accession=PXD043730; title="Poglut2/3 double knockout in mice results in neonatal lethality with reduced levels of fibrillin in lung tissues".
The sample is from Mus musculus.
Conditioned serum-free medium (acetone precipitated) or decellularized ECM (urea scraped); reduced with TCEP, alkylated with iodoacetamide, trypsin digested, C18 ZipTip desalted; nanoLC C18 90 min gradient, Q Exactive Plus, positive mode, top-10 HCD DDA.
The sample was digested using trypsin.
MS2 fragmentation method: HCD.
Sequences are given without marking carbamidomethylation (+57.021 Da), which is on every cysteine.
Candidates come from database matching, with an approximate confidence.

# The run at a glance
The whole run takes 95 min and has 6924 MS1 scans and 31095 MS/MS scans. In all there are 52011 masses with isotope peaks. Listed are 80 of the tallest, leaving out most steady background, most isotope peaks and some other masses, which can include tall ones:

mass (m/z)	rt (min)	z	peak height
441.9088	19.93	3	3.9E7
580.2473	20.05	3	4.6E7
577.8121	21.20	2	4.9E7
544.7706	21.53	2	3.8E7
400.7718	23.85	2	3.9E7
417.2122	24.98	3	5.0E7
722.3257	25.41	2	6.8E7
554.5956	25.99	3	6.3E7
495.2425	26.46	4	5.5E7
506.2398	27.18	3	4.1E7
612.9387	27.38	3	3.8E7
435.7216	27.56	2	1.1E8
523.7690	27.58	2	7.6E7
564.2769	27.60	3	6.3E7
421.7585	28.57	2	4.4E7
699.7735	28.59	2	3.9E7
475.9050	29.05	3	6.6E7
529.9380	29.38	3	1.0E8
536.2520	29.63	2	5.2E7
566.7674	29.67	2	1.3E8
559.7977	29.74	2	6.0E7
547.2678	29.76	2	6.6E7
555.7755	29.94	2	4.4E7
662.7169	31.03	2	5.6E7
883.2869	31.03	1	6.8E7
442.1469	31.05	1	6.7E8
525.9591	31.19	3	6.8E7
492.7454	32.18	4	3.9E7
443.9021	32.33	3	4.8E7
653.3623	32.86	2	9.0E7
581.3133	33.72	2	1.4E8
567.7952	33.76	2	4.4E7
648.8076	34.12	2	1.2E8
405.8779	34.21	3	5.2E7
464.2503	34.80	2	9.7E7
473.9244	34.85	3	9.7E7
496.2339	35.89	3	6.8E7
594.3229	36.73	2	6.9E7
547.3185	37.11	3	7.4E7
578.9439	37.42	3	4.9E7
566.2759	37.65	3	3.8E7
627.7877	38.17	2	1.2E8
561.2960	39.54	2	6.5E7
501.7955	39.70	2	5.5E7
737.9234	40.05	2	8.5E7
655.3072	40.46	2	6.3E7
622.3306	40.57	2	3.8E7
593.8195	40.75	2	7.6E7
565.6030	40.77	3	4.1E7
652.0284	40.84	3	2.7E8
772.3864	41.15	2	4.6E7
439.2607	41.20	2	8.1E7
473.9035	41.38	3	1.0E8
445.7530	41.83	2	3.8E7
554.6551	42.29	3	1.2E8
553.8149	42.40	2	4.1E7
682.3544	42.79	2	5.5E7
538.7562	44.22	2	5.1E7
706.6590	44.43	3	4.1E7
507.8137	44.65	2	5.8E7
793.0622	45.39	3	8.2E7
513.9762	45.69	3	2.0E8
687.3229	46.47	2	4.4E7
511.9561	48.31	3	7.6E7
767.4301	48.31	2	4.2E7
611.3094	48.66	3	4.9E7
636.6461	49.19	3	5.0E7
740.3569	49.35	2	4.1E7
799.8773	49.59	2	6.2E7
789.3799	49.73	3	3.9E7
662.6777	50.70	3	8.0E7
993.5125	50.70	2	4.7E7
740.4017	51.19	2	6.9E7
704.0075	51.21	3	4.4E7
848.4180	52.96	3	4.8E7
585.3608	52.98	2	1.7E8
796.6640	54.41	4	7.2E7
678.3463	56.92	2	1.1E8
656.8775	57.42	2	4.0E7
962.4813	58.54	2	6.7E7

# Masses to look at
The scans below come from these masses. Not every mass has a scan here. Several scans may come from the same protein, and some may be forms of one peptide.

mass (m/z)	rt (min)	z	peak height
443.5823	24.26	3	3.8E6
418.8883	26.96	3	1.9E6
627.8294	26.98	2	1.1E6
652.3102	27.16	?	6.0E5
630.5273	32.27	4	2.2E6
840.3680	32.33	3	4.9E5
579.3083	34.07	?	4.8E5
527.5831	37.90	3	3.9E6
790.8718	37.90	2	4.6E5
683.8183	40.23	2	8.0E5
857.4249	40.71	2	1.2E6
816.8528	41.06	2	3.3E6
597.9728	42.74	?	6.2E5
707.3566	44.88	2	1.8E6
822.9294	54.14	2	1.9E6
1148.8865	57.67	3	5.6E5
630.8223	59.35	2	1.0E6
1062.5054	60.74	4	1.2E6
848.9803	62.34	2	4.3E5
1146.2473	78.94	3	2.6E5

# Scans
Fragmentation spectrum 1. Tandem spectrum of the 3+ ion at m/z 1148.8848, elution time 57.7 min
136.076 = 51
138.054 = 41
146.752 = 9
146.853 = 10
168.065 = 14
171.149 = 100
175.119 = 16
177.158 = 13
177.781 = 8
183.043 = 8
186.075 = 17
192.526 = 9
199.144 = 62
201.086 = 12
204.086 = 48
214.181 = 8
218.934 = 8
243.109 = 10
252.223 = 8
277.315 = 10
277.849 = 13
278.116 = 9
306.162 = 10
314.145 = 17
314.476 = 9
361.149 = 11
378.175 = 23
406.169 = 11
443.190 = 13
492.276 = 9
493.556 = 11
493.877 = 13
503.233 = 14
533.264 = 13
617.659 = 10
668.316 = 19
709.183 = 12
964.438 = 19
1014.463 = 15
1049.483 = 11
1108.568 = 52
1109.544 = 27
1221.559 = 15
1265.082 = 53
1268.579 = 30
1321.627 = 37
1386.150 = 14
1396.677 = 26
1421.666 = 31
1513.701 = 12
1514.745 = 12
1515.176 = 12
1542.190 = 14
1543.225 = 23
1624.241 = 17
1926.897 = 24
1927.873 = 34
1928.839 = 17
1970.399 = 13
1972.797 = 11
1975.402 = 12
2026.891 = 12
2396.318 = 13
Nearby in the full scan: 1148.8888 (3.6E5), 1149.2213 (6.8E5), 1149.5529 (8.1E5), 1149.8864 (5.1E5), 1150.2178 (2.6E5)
Labelled peaks: 136.076 imm. Y; 171.149 a(2); 175.119 y(1); 199.144 b(2); 243.109 int. GGGA; 306.162 y(2); 533.264 b(6); 668.316 y(5); 1268.579 y(10); 1396.677 y(11); 1513.701 y(28)²⁺; 1542.190 y(29)²⁺; 1926.897 y(16)
Rank 1: VVYGGGAAEISCALAVSQEADKCPTLEQYAMR 0.90
From: T-complex protein 1 subunit epsilon (Cct5, P80316)

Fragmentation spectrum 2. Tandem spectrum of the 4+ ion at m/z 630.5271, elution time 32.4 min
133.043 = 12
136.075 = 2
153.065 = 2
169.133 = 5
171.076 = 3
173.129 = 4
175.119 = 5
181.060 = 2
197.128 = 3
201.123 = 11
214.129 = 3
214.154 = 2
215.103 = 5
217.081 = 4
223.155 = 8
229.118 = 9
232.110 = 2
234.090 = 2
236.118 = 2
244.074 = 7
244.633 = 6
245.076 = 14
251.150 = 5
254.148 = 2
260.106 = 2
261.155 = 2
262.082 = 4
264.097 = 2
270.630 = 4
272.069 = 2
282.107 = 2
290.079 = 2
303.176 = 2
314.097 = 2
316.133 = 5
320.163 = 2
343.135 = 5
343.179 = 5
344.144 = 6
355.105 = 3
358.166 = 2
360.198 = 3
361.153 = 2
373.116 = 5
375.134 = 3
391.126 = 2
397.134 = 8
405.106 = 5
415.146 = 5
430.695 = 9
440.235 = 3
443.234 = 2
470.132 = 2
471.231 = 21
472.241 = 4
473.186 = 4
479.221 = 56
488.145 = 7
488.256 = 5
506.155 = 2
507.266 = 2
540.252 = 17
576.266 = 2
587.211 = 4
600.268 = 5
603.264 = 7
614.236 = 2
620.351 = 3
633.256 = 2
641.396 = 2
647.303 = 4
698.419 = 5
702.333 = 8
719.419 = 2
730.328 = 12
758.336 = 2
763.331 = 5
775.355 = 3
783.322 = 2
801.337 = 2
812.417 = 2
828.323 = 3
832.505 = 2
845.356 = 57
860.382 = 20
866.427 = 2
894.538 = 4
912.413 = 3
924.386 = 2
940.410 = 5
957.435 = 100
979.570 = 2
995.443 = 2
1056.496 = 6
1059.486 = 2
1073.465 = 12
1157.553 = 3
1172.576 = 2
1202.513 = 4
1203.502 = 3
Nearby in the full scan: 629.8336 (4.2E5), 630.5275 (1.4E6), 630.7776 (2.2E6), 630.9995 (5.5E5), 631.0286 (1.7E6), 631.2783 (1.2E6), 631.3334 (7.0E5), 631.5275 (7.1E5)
Labelled peaks: 133.043 imm. C(cam); 136.075 imm. Y; 169.133 int. VP-CO; 173.129 int. TV-CO; 175.119 y(1); 197.128 int. VP; 201.123 int. TV; 214.129 b(2); 215.103 int. VD; 217.081 int. DE-CO; 229.118 int. DI; 232.110 int. CV-CO; 236.118 b(4)²⁺; 245.076 int. DE; 260.106 int. CV; 272.069 int. EC-H2O; 290.079 int. EC; 303.176 y(2); 316.133 b(5)²⁺; 344.144 int. DID; 361.153 int. CTV; 373.116 int. ECT-H2O; 375.134 int. CVD; 391.126 int. ECT; 405.106 int. DEC; 430.695 y(6)²⁺; 440.235 y(3); 443.234 a(4); 471.231 b(4); 473.186 int. DIDE; 479.221 y(7)²⁺; 506.155 int. DECT; 600.268 y(4); 614.236 b(5)-NH3; 702.333 a(6); 730.328 b(6); 763.331 y(5); 783.322 int. PPYCHQ; 828.323 b(7)-NH3; 845.356 b(7); 860.382 y(6); 940.410 y(7)-NH3; 957.435 y(7); 1056.496 y(8); 1073.465 b(9); 1157.553 y(9); 1202.513 b(10)
Rank 1: RGEQCVDIDECTVPPYCHQR 0.99
From: EGF-containing fibulin-like extracellular matrix protein 1 (Efemp1, Q8BPB5)

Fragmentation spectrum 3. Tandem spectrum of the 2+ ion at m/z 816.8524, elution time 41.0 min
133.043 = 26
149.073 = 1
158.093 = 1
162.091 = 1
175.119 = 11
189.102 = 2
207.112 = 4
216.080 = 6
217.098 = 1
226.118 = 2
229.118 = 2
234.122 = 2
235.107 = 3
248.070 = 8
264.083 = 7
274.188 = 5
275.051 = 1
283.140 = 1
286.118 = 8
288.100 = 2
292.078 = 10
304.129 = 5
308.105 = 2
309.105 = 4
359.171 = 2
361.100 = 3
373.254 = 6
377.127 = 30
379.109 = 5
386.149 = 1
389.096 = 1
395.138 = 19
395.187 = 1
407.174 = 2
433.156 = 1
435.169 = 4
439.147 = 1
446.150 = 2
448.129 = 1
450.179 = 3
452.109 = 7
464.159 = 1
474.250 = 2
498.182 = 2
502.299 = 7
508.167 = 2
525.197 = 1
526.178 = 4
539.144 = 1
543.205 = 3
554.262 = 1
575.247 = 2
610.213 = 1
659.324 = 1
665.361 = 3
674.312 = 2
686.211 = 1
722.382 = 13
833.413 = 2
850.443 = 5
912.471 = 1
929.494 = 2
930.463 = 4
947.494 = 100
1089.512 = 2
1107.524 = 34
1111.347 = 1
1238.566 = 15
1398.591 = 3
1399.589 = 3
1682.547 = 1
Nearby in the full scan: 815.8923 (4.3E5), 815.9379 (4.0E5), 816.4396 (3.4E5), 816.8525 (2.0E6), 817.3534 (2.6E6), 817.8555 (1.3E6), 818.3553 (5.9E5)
Labelled peaks: 133.043 imm. C(cam); 158.093 y(1)-NH3; 175.119 y(1); 207.112 a(2); 217.098 b(2)-H2O; 226.118 int. PQ; 229.118 int. EV; 235.107 b(2); 248.070 int. SC; 264.083 int. CM-CO; 274.188 y(2); 283.140 int. PQG; 292.078 int. CM; 361.100 int. SCM-H2O; 373.254 y(3); 377.127 b(3)-H2O; 379.109 int. SCM; 386.149 int. CPQ; 395.138 b(3); 452.109 int. CMC; 474.250 y(8)²⁺; 498.182 a(4); 502.299 y(4); 508.167 b(4)-H2O; 526.178 b(4); 539.144 int. SCMC; 554.262 y(9)²⁺; 575.247 int. PQGYE; 665.361 y(5); 674.312 int. PQGYEV; 686.211 b(5); 722.382 y(6); 833.413 y(7)-NH3; 850.443 y(7); 930.463 y(8)-NH3; 947.494 y(8); 1089.512 y(9)-H2O; 1107.524 y(9); 1238.566 y(10); 1398.591 y(11); 1399.589 y(11) isotope
Rank 1: FSCMCPQGYEVVR 0.99
From: EGF-containing fibulin-like extracellular matrix protein 1 (Efemp1, Q8BPB5)

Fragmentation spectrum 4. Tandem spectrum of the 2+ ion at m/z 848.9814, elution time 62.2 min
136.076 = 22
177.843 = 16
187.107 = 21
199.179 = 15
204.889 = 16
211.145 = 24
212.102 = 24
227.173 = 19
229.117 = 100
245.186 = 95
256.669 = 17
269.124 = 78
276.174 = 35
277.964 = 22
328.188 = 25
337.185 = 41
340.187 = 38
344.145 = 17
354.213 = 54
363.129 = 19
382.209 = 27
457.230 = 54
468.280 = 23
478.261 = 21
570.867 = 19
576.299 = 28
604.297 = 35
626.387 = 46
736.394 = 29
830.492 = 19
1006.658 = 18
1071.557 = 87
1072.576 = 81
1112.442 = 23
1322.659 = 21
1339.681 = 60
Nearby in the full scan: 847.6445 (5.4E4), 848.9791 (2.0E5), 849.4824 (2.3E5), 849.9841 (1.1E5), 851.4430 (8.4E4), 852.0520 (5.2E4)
Labelled peaks: 211.145 int. PL; 212.102 int. PN; 227.173 y(2)-H2O; 229.117 b(2); 245.186 y(2); 269.124 int. PNG; 328.188 b(3); 340.187 int. PLE; 344.145 int. DVE; 382.209 int. PNGI; 457.230 b(4); 468.280 int. KPLE; 576.299 b(10)-NH3²⁺; 604.297 b(5); 626.387 y(6); 1071.557 b(9); 1322.659 b(12)-NH3; 1339.681 b(12)
Rank 1: LDVEFKPLEPNGILL 0.99
From: Basement membrane-specific heparan sulfate proteoglycan core protein (Hspg2, Q05793)

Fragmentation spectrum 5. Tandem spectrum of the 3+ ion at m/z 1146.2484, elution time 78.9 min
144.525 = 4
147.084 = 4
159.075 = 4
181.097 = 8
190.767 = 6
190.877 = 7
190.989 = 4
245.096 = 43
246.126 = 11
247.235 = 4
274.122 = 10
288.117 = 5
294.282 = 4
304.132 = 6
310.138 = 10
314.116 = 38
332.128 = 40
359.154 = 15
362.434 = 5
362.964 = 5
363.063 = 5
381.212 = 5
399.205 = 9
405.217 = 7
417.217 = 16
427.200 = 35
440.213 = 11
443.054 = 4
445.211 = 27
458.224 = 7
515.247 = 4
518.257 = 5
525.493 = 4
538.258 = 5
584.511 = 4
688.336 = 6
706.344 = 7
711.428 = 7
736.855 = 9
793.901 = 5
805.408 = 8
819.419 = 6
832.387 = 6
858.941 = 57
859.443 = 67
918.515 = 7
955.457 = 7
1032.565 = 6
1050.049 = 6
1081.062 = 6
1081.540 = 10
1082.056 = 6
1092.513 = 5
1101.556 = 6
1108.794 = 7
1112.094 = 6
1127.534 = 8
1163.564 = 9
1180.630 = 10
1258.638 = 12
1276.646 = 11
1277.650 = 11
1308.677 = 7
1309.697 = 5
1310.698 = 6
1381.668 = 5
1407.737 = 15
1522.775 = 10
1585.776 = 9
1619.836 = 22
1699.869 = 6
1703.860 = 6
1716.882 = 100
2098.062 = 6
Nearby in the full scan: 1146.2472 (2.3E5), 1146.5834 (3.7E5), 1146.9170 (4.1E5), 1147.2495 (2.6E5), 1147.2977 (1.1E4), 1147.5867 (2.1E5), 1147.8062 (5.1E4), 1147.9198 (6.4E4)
Labelled peaks: 159.075 b(2); 288.117 b(3); 310.138 int. PPD; 314.116 int. PM[Oxidation]S-H2O; 332.128 int. PM[Oxidation]S; 359.154 b(4); 405.217 y(3); 440.213 b(5)-H2O; 445.211 int. IPM[Oxidation]S; 458.224 b(5); 515.247 b(6); 832.387 b(9)-H2O; 858.941 y(14)²⁺; 859.443 y(14)²⁺ isotope; 918.515 y(7); 1032.565 y(8); 1081.062 y(18)²⁺; 1092.513 b(11); 1163.564 b(12); 1258.638 b(13)-H2O; 1276.646 b(13); 1277.650 b(13) isotope; 1308.677 y(10); 1407.737 y(11); 1522.775 y(12); 1619.836 y(13); 1699.869 y(14)-NH3; 1716.882 y(14)
Rank 1: GTEAVGSTFLEAIPM[Oxidation]SLPPDVEFNRPFLCIL 0.80; GTEAVGSTFLEAIP[Oxidation]MSLPPDVEFNRPFLCIL 0.20
From: Alpha-1-antiproteinase (SERPINA1, P34955, Bos taurus), a common contaminant

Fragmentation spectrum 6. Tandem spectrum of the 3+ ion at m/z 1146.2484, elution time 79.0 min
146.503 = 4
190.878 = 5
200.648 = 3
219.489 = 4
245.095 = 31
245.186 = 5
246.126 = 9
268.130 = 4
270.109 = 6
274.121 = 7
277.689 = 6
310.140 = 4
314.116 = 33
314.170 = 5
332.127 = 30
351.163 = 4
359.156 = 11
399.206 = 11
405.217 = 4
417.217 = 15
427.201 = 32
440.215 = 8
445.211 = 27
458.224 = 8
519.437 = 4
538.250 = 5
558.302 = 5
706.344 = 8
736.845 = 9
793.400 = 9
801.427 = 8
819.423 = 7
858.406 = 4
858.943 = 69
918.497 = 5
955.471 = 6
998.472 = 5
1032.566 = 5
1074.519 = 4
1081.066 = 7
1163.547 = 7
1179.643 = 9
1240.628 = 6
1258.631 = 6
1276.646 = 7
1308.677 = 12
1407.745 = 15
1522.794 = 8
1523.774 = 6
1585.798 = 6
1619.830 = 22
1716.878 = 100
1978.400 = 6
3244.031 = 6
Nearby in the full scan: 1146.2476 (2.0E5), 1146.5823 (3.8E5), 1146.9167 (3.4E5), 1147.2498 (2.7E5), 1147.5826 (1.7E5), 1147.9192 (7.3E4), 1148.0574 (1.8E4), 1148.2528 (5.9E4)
Labelled peaks: 245.095 int. PM[Oxidation]; 245.186 y(2); 246.126 int. LC-CO; 270.109 b(3)-H2O; 274.121 int. LC; 310.140 int. PPD; 314.116 int. PM[Oxidation]S-H2O; 314.170 int. LEA; 332.127 int. PM[Oxidation]S; 359.156 b(4); 405.217 y(3); 440.215 b(5)-H2O; 445.211 int. IPM[Oxidation]S; 458.224 b(5); 538.250 int. PPDVE; 858.943 y(14)²⁺; 1032.566 y(8); 1074.519 b(11)-H2O; 1179.643 y(9); 1258.631 b(13)-H2O; 1276.646 b(13); 1308.677 y(10); 1407.745 y(11); 1619.830 y(13); 1716.878 y(14)
Rank 1: GTEAVGSTFLEAIPM[Oxidation]SLPPDVEFNRPFLCIL 0.70; GTEAVGSTFLEAIP[Oxidation]MSLPPDVEFNRPFLCIL 0.15
From: Alpha-1-antiproteinase (SERPINA1, P34955, Bos taurus), a common contaminant

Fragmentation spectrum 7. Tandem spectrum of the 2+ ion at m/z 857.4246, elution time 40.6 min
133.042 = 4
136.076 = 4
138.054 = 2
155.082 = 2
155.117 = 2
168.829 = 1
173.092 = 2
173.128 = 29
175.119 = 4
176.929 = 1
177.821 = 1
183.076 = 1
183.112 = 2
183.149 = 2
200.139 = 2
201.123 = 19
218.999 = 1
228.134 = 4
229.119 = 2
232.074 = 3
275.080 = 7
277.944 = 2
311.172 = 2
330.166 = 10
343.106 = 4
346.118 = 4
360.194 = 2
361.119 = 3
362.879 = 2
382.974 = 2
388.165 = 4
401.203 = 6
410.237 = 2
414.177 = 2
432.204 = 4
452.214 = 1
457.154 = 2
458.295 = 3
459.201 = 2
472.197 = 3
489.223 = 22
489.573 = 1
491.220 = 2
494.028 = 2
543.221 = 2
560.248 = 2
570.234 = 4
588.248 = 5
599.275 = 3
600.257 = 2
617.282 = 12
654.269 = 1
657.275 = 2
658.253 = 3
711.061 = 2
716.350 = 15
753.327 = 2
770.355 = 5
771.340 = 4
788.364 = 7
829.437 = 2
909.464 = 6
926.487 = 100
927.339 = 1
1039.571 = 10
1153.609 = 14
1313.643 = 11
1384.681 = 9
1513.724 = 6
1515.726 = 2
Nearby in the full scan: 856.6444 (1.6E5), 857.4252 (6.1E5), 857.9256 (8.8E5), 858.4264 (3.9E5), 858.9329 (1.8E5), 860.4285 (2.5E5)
Labelled peaks: no ion series assigned
Rank 1: unknown

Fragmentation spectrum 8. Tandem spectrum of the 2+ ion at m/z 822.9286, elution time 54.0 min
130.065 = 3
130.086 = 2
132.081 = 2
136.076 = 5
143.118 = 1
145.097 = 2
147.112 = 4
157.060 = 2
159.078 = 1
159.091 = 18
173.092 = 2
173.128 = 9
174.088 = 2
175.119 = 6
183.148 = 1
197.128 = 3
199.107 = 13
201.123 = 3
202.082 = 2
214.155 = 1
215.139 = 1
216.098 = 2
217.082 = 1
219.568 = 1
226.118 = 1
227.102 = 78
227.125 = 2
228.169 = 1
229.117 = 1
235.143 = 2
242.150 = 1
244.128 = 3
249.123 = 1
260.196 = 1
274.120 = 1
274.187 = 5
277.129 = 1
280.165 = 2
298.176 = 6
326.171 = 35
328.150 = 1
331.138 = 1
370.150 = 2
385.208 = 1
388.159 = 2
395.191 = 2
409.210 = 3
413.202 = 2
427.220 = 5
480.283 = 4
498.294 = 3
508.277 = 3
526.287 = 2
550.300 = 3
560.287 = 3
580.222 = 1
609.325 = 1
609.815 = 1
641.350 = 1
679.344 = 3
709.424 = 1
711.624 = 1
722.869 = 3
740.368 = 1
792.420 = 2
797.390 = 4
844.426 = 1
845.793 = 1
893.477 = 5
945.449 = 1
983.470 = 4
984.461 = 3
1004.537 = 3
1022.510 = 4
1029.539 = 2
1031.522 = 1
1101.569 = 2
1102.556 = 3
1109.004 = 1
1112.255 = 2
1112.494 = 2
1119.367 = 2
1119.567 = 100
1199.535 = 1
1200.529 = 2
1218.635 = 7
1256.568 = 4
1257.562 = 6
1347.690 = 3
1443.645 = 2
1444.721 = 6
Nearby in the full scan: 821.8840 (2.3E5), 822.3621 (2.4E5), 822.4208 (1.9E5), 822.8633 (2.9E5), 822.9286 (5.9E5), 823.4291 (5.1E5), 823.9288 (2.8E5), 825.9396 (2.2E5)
Labelled peaks: 173.128 a(2); 175.119 y(1); 197.128 int. VP; 199.107 int. PE-CO; 201.123 b(2); 215.139 int. TI; 227.102 int. PE; 229.117 int. EV; 274.187 y(2); 280.165 b(3)-H2O; 298.176 b(3); 326.171 int. PEV; 328.150 int. PET; 409.210 b(4)-H2O; 427.220 b(4); 498.294 a(5); 508.277 b(5)-H2O; 526.287 b(5); 550.300 y(4); 560.287 y(9)²⁺; 609.815 y(10)²⁺; 679.344 y(5); 722.869 y(12)²⁺; 792.420 y(6); 893.477 y(7); 1022.510 y(8); 1101.569 y(9)-H2O; 1102.556 y(9)-NH3; 1119.567 y(9); 1218.635 y(10); 1347.690 y(11); 1444.721 y(12)
Rank 1: SLPEVPETIEFEVR 0.99
From: Basement membrane-specific heparan sulfate proteoglycan core protein (Hspg2, Q05793)
Probably co-isolated: NSWGSEWGMEGYIK, charge 2, m/z 822.36; its peaks: 147.112 y(1); 202.082 b(2); 260.196 y(2); 388.159 b(3); 480.283 y(4); 609.325 y(5); 740.368 y(6); 797.390 y(7); 983.470 y(8); 1199.535 y(10); 1256.568 y(11)

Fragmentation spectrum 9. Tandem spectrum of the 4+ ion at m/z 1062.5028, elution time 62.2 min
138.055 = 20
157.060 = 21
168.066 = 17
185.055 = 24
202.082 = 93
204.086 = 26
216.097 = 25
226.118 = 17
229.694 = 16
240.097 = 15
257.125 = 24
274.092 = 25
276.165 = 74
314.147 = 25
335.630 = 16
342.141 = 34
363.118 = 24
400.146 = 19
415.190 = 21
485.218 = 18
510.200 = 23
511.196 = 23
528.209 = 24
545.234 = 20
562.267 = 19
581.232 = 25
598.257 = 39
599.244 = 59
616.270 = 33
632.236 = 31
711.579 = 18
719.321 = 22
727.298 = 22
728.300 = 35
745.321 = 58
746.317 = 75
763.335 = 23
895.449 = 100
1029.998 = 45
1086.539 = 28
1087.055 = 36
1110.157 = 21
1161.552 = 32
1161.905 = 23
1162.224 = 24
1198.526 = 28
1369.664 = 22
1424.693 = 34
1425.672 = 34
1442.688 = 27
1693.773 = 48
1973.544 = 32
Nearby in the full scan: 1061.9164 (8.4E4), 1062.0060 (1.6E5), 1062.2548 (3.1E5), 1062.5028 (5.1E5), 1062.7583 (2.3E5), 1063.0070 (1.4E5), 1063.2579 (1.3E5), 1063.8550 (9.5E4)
Labelled peaks: no ion series assigned
Rank 1: no reliable match

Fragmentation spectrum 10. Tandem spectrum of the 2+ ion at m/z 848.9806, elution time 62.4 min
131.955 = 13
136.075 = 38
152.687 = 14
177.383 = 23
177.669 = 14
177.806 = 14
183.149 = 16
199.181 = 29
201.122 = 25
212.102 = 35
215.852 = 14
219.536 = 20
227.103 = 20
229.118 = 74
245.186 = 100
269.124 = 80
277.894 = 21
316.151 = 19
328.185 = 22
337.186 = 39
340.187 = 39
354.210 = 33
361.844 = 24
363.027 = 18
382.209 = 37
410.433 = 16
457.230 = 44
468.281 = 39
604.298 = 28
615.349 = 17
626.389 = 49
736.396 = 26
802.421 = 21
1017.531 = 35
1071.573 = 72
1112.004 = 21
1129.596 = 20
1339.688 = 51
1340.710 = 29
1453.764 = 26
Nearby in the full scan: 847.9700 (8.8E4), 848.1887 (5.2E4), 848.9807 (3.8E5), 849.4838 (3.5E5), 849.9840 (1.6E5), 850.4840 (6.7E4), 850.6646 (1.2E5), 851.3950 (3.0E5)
Same precursor as scan 4 and at about the same time. The peaks in common include scan 4's b(2), b(3), b(4), b(5), b(9), b(12), y(2) and y(6).
Labelled peaks: 201.122 a(2); 229.118 b(2); 245.186 y(2); 269.124 int. PNG; 328.185 b(3); 340.187 int. PLE; 382.209 int. PNGI; 457.230 b(4); 468.281 int. KPLE; 604.298 b(5); 626.389 y(6); 1071.573 b(9); 1339.688 b(12)
Rank 1: LDVEFKPLEPNGILL 0.99
From: Basement membrane-specific heparan sulfate proteoglycan core protein (Hspg2, Q05793)

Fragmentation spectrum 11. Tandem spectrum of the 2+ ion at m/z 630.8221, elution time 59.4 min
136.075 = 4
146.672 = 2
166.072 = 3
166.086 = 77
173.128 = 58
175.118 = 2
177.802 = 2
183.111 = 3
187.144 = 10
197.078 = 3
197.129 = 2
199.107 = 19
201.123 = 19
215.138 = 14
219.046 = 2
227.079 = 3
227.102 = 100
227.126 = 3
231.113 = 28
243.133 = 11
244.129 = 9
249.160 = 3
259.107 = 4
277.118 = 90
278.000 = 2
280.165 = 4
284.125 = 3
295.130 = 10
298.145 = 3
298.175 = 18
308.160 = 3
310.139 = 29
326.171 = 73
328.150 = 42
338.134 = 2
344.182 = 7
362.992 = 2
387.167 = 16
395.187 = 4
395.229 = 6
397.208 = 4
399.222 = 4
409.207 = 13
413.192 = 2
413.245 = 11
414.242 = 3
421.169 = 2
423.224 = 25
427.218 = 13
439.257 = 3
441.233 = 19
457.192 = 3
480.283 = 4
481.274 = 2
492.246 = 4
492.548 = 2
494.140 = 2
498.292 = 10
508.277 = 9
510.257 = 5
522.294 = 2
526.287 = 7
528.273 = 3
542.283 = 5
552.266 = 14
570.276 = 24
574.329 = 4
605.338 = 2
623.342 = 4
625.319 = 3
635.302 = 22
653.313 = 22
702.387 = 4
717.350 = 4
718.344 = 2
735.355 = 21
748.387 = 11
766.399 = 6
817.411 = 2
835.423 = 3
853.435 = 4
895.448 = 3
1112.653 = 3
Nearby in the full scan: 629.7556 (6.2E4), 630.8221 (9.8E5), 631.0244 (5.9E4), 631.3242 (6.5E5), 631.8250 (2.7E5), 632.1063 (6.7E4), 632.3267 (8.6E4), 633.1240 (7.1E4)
Compared with scan 8, the neutral mass is about 384.21 Da lighter. Recurring here: scan 8's b(2), b(3), b(4) and b(5). Shifted by that mass: that scan's y(4) to 166.086 (y(1) here), y(5) to 295.130 (y(2) here), y(9) to 735.355 (y(6) here).
Labelled peaks: 166.086 y(1); 173.128 a(2); 183.111 b(2)-H2O; 201.123 b(2); 277.118 y(2)-H2O; 280.165 b(3)-H2O; 295.130 y(2); 298.175 b(3); 308.160 int. PEV-H2O; 310.139 int. PET-H2O; 326.171 int. PEV; 328.150 int. PET; 344.182 int. ETI; 399.222 a(4); 409.207 b(4)-H2O; 423.224 int. PEVP; 427.218 b(4); 439.257 int. LPEV; 441.233 int. PETI; 498.292 a(5); 508.277 b(5)-H2O; 526.287 b(5); 552.266 int. PEVPE; 570.276 int. PETIE; 623.342 b(6); 653.313 int. PEVPET; 717.350 y(6)-H2O; 735.355 y(6); 835.423 b(8)-H2O; 853.435 b(8)
Rank 1: SLPEVPETIEF 0.99
From: Basement membrane-specific heparan sulfate proteoglycan core protein (Hspg2, Q05793)

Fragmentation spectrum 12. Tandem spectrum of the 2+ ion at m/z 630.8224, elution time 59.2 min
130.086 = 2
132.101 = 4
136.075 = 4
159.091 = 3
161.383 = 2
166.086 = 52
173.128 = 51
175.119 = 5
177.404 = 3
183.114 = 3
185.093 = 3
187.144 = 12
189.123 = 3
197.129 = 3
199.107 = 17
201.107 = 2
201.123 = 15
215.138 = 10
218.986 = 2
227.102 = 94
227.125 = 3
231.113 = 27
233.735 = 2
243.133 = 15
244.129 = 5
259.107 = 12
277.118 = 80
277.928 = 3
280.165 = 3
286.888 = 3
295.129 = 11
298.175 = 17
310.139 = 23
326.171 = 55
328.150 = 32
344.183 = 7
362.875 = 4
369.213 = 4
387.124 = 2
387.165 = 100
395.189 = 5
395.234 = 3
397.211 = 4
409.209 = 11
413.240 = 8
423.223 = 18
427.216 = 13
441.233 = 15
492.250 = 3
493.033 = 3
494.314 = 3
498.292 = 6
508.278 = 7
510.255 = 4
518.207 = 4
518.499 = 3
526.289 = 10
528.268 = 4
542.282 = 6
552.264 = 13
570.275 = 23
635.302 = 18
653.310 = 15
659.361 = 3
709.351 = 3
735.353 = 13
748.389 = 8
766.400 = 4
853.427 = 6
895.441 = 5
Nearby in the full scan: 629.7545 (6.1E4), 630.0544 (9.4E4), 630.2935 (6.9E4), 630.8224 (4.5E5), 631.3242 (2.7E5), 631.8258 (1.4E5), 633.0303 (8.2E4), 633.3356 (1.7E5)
The same precursor as scan 11 and at about the same time. Recurring here: scan 11's b(2), b(3), b(4), b(5), b(8), y(1), y(2) and y(6).
Labelled peaks: 166.086 y(1); 173.128 a(2); 183.114 b(2)-H2O; 201.123 b(2); 277.118 y(2)-H2O; 280.165 b(3)-H2O; 295.129 y(2); 298.175 b(3); 310.139 int. PET-H2O; 326.171 int. PEV; 328.150 int. PET; 344.183 int. ETI; 409.209 b(4)-H2O; 423.223 int. PEVP; 427.216 b(4); 441.233 int. PETI; 498.292 a(5); 508.278 b(5)-H2O; 526.289 b(5); 552.264 int. PEVPE; 570.275 int. PETIE; 653.310 int. PEVPET; 735.353 y(6); 853.427 b(8)
Rank 1: SLPEVPETIEF 0.99
From: Basement membrane-specific heparan sulfate proteoglycan core protein (Hspg2, Q05793)

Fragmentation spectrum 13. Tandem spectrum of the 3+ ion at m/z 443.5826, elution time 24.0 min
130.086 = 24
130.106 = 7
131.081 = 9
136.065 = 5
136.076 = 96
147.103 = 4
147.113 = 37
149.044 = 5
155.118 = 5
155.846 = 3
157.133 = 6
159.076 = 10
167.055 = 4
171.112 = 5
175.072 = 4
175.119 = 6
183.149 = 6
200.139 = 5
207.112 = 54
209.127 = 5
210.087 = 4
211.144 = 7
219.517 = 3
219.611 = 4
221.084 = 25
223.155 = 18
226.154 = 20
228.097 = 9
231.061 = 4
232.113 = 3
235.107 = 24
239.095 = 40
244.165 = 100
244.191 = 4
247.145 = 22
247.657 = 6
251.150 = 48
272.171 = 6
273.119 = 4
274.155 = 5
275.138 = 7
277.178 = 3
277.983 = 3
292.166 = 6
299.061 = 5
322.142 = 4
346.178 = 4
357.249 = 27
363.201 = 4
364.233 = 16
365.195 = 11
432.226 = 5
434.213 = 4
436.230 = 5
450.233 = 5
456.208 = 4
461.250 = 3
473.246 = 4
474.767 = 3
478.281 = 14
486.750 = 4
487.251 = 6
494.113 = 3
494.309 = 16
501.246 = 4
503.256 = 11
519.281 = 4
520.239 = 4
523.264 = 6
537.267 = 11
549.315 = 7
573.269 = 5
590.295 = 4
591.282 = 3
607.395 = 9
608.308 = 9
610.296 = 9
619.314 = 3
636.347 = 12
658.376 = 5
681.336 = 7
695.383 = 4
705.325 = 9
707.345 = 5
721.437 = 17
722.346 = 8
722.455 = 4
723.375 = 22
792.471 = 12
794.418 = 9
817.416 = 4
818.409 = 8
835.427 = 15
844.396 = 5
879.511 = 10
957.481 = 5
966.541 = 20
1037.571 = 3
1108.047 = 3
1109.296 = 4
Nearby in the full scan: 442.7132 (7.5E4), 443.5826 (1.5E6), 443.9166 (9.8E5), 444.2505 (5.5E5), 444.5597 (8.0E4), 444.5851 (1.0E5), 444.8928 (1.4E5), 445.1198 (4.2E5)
Labelled peaks: 130.086 y(1)-NH3; 131.081 int. AS-CO; 136.076 imm. Y; 147.113 y(1); 159.076 int. AS; 175.072 int. SS; 183.149 int. LP-CO; 207.112 int. YA-CO; 211.144 int. LP; 223.155 int. LH-CO; 226.154 y(2)-H2O; 235.107 int. YA; 244.165 y(2); 247.657 y(4)²⁺; 251.150 int. LH; 273.119 int. SAN; 274.155 b(2)-H2O; 275.138 b(2)-NH3; 292.166 b(2); 322.142 int. YAS; 346.178 b(3)-NH3; 357.249 y(3); 363.201 b(3); 364.233 int. LHL; 365.195 int. NLH; 432.226 b(4)-H2O; 436.230 int. ANLH; 450.233 b(4); 474.767 y(9)-H2O²⁺; 486.750 b(9)²⁺; 494.309 y(4); 519.281 y(10)²⁺; 520.239 b(5)-NH3; 537.267 b(5); 590.295 b(6)-H2O; 591.282 b(6)-NH3; 607.395 y(5); 608.308 b(6); 705.325 b(7)-NH3; 721.437 y(6); 722.346 b(7); 792.471 y(7); 817.416 b(8)-H2O; 818.409 b(8)-NH3; 835.427 b(8); 879.511 y(8); 966.541 y(9); 1037.571 y(10)
Rank 1: KYASSANLHLPK 0.99
From: Alpha-1-antiproteinase (SERPINA1, P34955, Bos taurus), a common contaminant

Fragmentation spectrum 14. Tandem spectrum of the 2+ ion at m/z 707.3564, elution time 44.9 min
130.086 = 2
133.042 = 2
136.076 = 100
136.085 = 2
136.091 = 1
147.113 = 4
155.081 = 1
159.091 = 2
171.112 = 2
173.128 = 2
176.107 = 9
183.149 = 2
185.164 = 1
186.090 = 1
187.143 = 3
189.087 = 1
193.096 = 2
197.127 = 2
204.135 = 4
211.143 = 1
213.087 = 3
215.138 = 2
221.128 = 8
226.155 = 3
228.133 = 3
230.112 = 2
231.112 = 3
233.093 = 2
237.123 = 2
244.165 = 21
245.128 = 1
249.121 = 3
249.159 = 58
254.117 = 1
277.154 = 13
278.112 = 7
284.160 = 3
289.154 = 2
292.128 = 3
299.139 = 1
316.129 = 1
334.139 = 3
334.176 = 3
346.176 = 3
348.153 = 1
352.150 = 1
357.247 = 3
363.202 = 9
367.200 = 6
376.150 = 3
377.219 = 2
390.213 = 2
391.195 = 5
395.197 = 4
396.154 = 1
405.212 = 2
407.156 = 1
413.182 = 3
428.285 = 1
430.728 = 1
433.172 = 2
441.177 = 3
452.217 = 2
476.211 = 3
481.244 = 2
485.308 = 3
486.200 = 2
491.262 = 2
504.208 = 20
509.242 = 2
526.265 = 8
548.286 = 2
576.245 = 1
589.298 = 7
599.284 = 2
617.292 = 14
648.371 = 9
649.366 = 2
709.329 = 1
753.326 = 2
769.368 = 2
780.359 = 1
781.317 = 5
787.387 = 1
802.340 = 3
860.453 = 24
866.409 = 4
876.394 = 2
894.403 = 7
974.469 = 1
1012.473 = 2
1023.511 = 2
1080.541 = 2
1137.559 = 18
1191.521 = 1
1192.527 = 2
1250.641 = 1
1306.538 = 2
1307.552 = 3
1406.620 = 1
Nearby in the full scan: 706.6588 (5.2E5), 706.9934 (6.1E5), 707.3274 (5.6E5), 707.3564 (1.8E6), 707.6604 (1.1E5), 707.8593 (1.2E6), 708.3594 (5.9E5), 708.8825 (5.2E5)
Labelled peaks: 130.086 y(1)-NH3; 136.076 imm. Y; 147.113 y(1); 171.112 int. LG; 183.149 int. IP-CO; 211.143 int. IP; 213.087 int. PD; 226.155 y(2)-H2O; 228.133 int. LGG; 244.165 y(2); 249.159 a(2); 277.154 b(2); 278.112 int. GGY; 292.128 int. YGA; 334.176 b(3); 357.247 y(3); 363.202 a(4); 376.150 int. YPD; 391.195 b(4); 405.212 int. YGAI; 407.156 int. DYGA; 428.285 y(4); 430.728 y(8)²⁺; 433.172 int. GYPD; 485.308 y(5); 504.208 int. PDYGA; 617.292 int. PDYGAI; 648.371 y(6); 860.453 y(8); 1023.511 y(9); 1080.541 y(10); 1137.559 y(11); 1250.641 y(12)
Rank 1: YLGGYPDYGAIPK 0.99
From: Basement membrane-specific heparan sulfate proteoglycan core protein (Hspg2, Q05793)

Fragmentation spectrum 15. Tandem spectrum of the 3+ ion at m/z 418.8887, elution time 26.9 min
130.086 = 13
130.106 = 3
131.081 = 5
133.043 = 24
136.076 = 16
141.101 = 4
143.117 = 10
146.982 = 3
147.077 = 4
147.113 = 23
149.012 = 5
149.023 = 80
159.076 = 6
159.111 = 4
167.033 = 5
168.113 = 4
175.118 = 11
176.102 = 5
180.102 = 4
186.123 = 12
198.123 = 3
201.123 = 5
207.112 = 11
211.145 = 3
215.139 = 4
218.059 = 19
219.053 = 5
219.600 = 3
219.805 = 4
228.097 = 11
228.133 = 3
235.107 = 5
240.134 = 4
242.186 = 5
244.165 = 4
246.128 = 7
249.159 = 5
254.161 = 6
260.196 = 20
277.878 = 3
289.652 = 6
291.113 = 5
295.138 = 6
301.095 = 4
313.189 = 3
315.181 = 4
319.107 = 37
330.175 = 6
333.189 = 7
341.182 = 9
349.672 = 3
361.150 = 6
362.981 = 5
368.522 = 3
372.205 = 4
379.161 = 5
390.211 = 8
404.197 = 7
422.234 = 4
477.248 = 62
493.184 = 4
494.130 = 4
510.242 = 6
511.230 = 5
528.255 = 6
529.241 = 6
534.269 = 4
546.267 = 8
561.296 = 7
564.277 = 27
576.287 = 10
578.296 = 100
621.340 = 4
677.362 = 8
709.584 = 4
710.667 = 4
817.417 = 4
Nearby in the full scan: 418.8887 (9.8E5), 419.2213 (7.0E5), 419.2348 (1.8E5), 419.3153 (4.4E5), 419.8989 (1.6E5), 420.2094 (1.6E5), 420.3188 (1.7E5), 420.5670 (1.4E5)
Labelled peaks: 130.086 y(1)-NH3; 133.043 imm. C(cam); 147.113 y(1); 168.113 b(2)-H2O; 186.123 b(2); 242.186 y(2)-H2O; 260.196 y(2); 289.652 y(5)²⁺; 301.095 int. TGC-H2O; 315.181 b(3)-H2O; 319.107 int. TGC; 330.175 b(7)-H2O²⁺; 333.189 b(3); 379.161 int. FSSG; 477.248 y(4); 546.267 b(6)-H2O; 564.277 b(6); 578.296 y(5); 677.362 b(7); 817.417 b(9)-H2O
Rank 1: GKFSSGITGCIK 0.99
From: Basement membrane-specific heparan sulfate proteoglycan core protein (Hspg2, Q05793)

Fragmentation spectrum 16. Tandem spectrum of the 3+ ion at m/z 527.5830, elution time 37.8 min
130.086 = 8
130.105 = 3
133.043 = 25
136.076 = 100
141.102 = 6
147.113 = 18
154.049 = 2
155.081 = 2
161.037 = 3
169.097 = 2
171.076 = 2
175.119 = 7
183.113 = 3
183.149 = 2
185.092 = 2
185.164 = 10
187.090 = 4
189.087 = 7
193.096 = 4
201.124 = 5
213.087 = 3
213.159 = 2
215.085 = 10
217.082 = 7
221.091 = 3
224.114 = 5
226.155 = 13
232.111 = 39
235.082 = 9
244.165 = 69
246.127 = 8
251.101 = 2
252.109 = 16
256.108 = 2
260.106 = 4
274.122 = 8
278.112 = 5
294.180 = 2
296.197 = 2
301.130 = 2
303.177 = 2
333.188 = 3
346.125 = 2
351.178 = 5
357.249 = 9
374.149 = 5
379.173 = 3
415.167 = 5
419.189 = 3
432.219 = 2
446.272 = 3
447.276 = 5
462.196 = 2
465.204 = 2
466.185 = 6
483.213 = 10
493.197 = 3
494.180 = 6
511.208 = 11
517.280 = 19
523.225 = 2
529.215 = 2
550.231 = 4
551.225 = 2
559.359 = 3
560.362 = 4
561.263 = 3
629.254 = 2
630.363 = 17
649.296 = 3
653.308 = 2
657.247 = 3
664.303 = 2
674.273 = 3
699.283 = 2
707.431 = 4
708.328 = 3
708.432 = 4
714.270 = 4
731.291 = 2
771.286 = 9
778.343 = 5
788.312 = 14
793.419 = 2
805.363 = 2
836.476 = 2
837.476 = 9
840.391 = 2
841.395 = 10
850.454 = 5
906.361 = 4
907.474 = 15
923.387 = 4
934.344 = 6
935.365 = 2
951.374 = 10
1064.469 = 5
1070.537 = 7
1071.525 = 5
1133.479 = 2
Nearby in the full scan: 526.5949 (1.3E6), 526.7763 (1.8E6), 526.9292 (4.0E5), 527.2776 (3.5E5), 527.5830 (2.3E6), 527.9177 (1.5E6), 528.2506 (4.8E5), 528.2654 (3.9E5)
Labelled peaks: 130.086 y(1)-NH3; 133.043 a(1); 136.076 imm. Y; 147.113 y(1); 193.096 int. YG-CO; 221.091 int. YG; 224.114 int. NH-CO; 226.155 y(2)-H2O; 232.111 a(2); 244.165 y(2); 246.127 int. LC-CO; 252.109 int. NH; 256.108 b(4)²⁺; 260.106 b(2); 274.122 int. LC; 278.112 int. YGG; 301.130 int. HY; 351.178 int. VNH; 357.249 y(3); 374.149 b(3); 483.213 a(4); 493.197 b(4)-H2O; 494.180 b(4)-NH3; 511.208 b(4); 517.280 y(4); 630.363 y(5); 657.247 b(5)-NH3; 674.273 b(5); 714.270 b(6)-NH3; 731.291 b(6); 771.286 b(7)-NH3; 788.312 b(7); 793.419 y(6); 850.454 y(7); 907.474 y(8); 923.387 a(8); 934.344 b(8)-NH3; 951.374 b(8); 1064.469 b(9); 1070.537 y(9)
Rank 1: CVNHYGGYLCLPK 0.99
From: EGF-containing fibulin-like extracellular matrix protein 1 (Efemp1, Q8BPB5)

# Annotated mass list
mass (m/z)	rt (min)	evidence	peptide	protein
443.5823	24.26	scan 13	KYASSANLHLPK	SERPINA1 of Bos taurus, a contaminant
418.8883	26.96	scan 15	GKFSSGITGCIK	Hspg2
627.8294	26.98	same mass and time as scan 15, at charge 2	GKFSSGITGCIK	Hspg2
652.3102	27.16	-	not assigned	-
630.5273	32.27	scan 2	RGEQCVDIDECTVPPYCHQR	Efemp1
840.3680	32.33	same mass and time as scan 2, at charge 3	RGEQCVDIDECTVPPYCHQR	Efemp1
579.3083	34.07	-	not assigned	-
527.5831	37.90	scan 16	CVNHYGGYLCLPK	Efemp1
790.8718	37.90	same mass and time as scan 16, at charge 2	CVNHYGGYLCLPK	Efemp1
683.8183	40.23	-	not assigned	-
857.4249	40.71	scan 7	not assigned	-
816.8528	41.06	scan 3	FSCMCPQGYEVVR	Efemp1
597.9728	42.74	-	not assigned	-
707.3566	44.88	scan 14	YLGGYPDYGAIPK	Hspg2
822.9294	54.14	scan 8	SLPEVPETIEFEVR	Hspg2
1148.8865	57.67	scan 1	VVYGGGAAEISCALAVSQEADKCPTLEQYAMR	Cct5
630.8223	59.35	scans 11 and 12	SLPEVPETIEF	Hspg2
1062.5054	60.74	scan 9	not assigned	-
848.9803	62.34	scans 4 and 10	LDVEFKPLEPNGILL	Hspg2
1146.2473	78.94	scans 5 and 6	GTEAVGSTFLEAIPM[Oxidation]SLPPDVEFNRPFLCIL (site uncertain)	SERPINA1 of Bos taurus, a contaminant

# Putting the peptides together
- Scans 2, 3 and 16: 3 peptides of EGF-containing fibulin-like extracellular matrix protein 1 (Efemp1, Q8BPB5). These scans cover residues 61-73, 208-227 and 316-328 of its 493 residues.
- Scans 4, 8, 10, 11, 12, 14 and 15: 5 peptides of Basement membrane-specific heparan sulfate proteoglycan core protein (Hspg2, Q05793). These scans cover residues 3115-3127, 3270-3284, 3539-3552 and 3662-3673 of its 3707 residues.
- Scans 5, 6 and 13: 2 peptides of Alpha-1-antiproteinase (SERPINA1, P34955, Bos taurus), a common contaminant. These scans cover residues 301-312 and 366-396 of its 416 residues.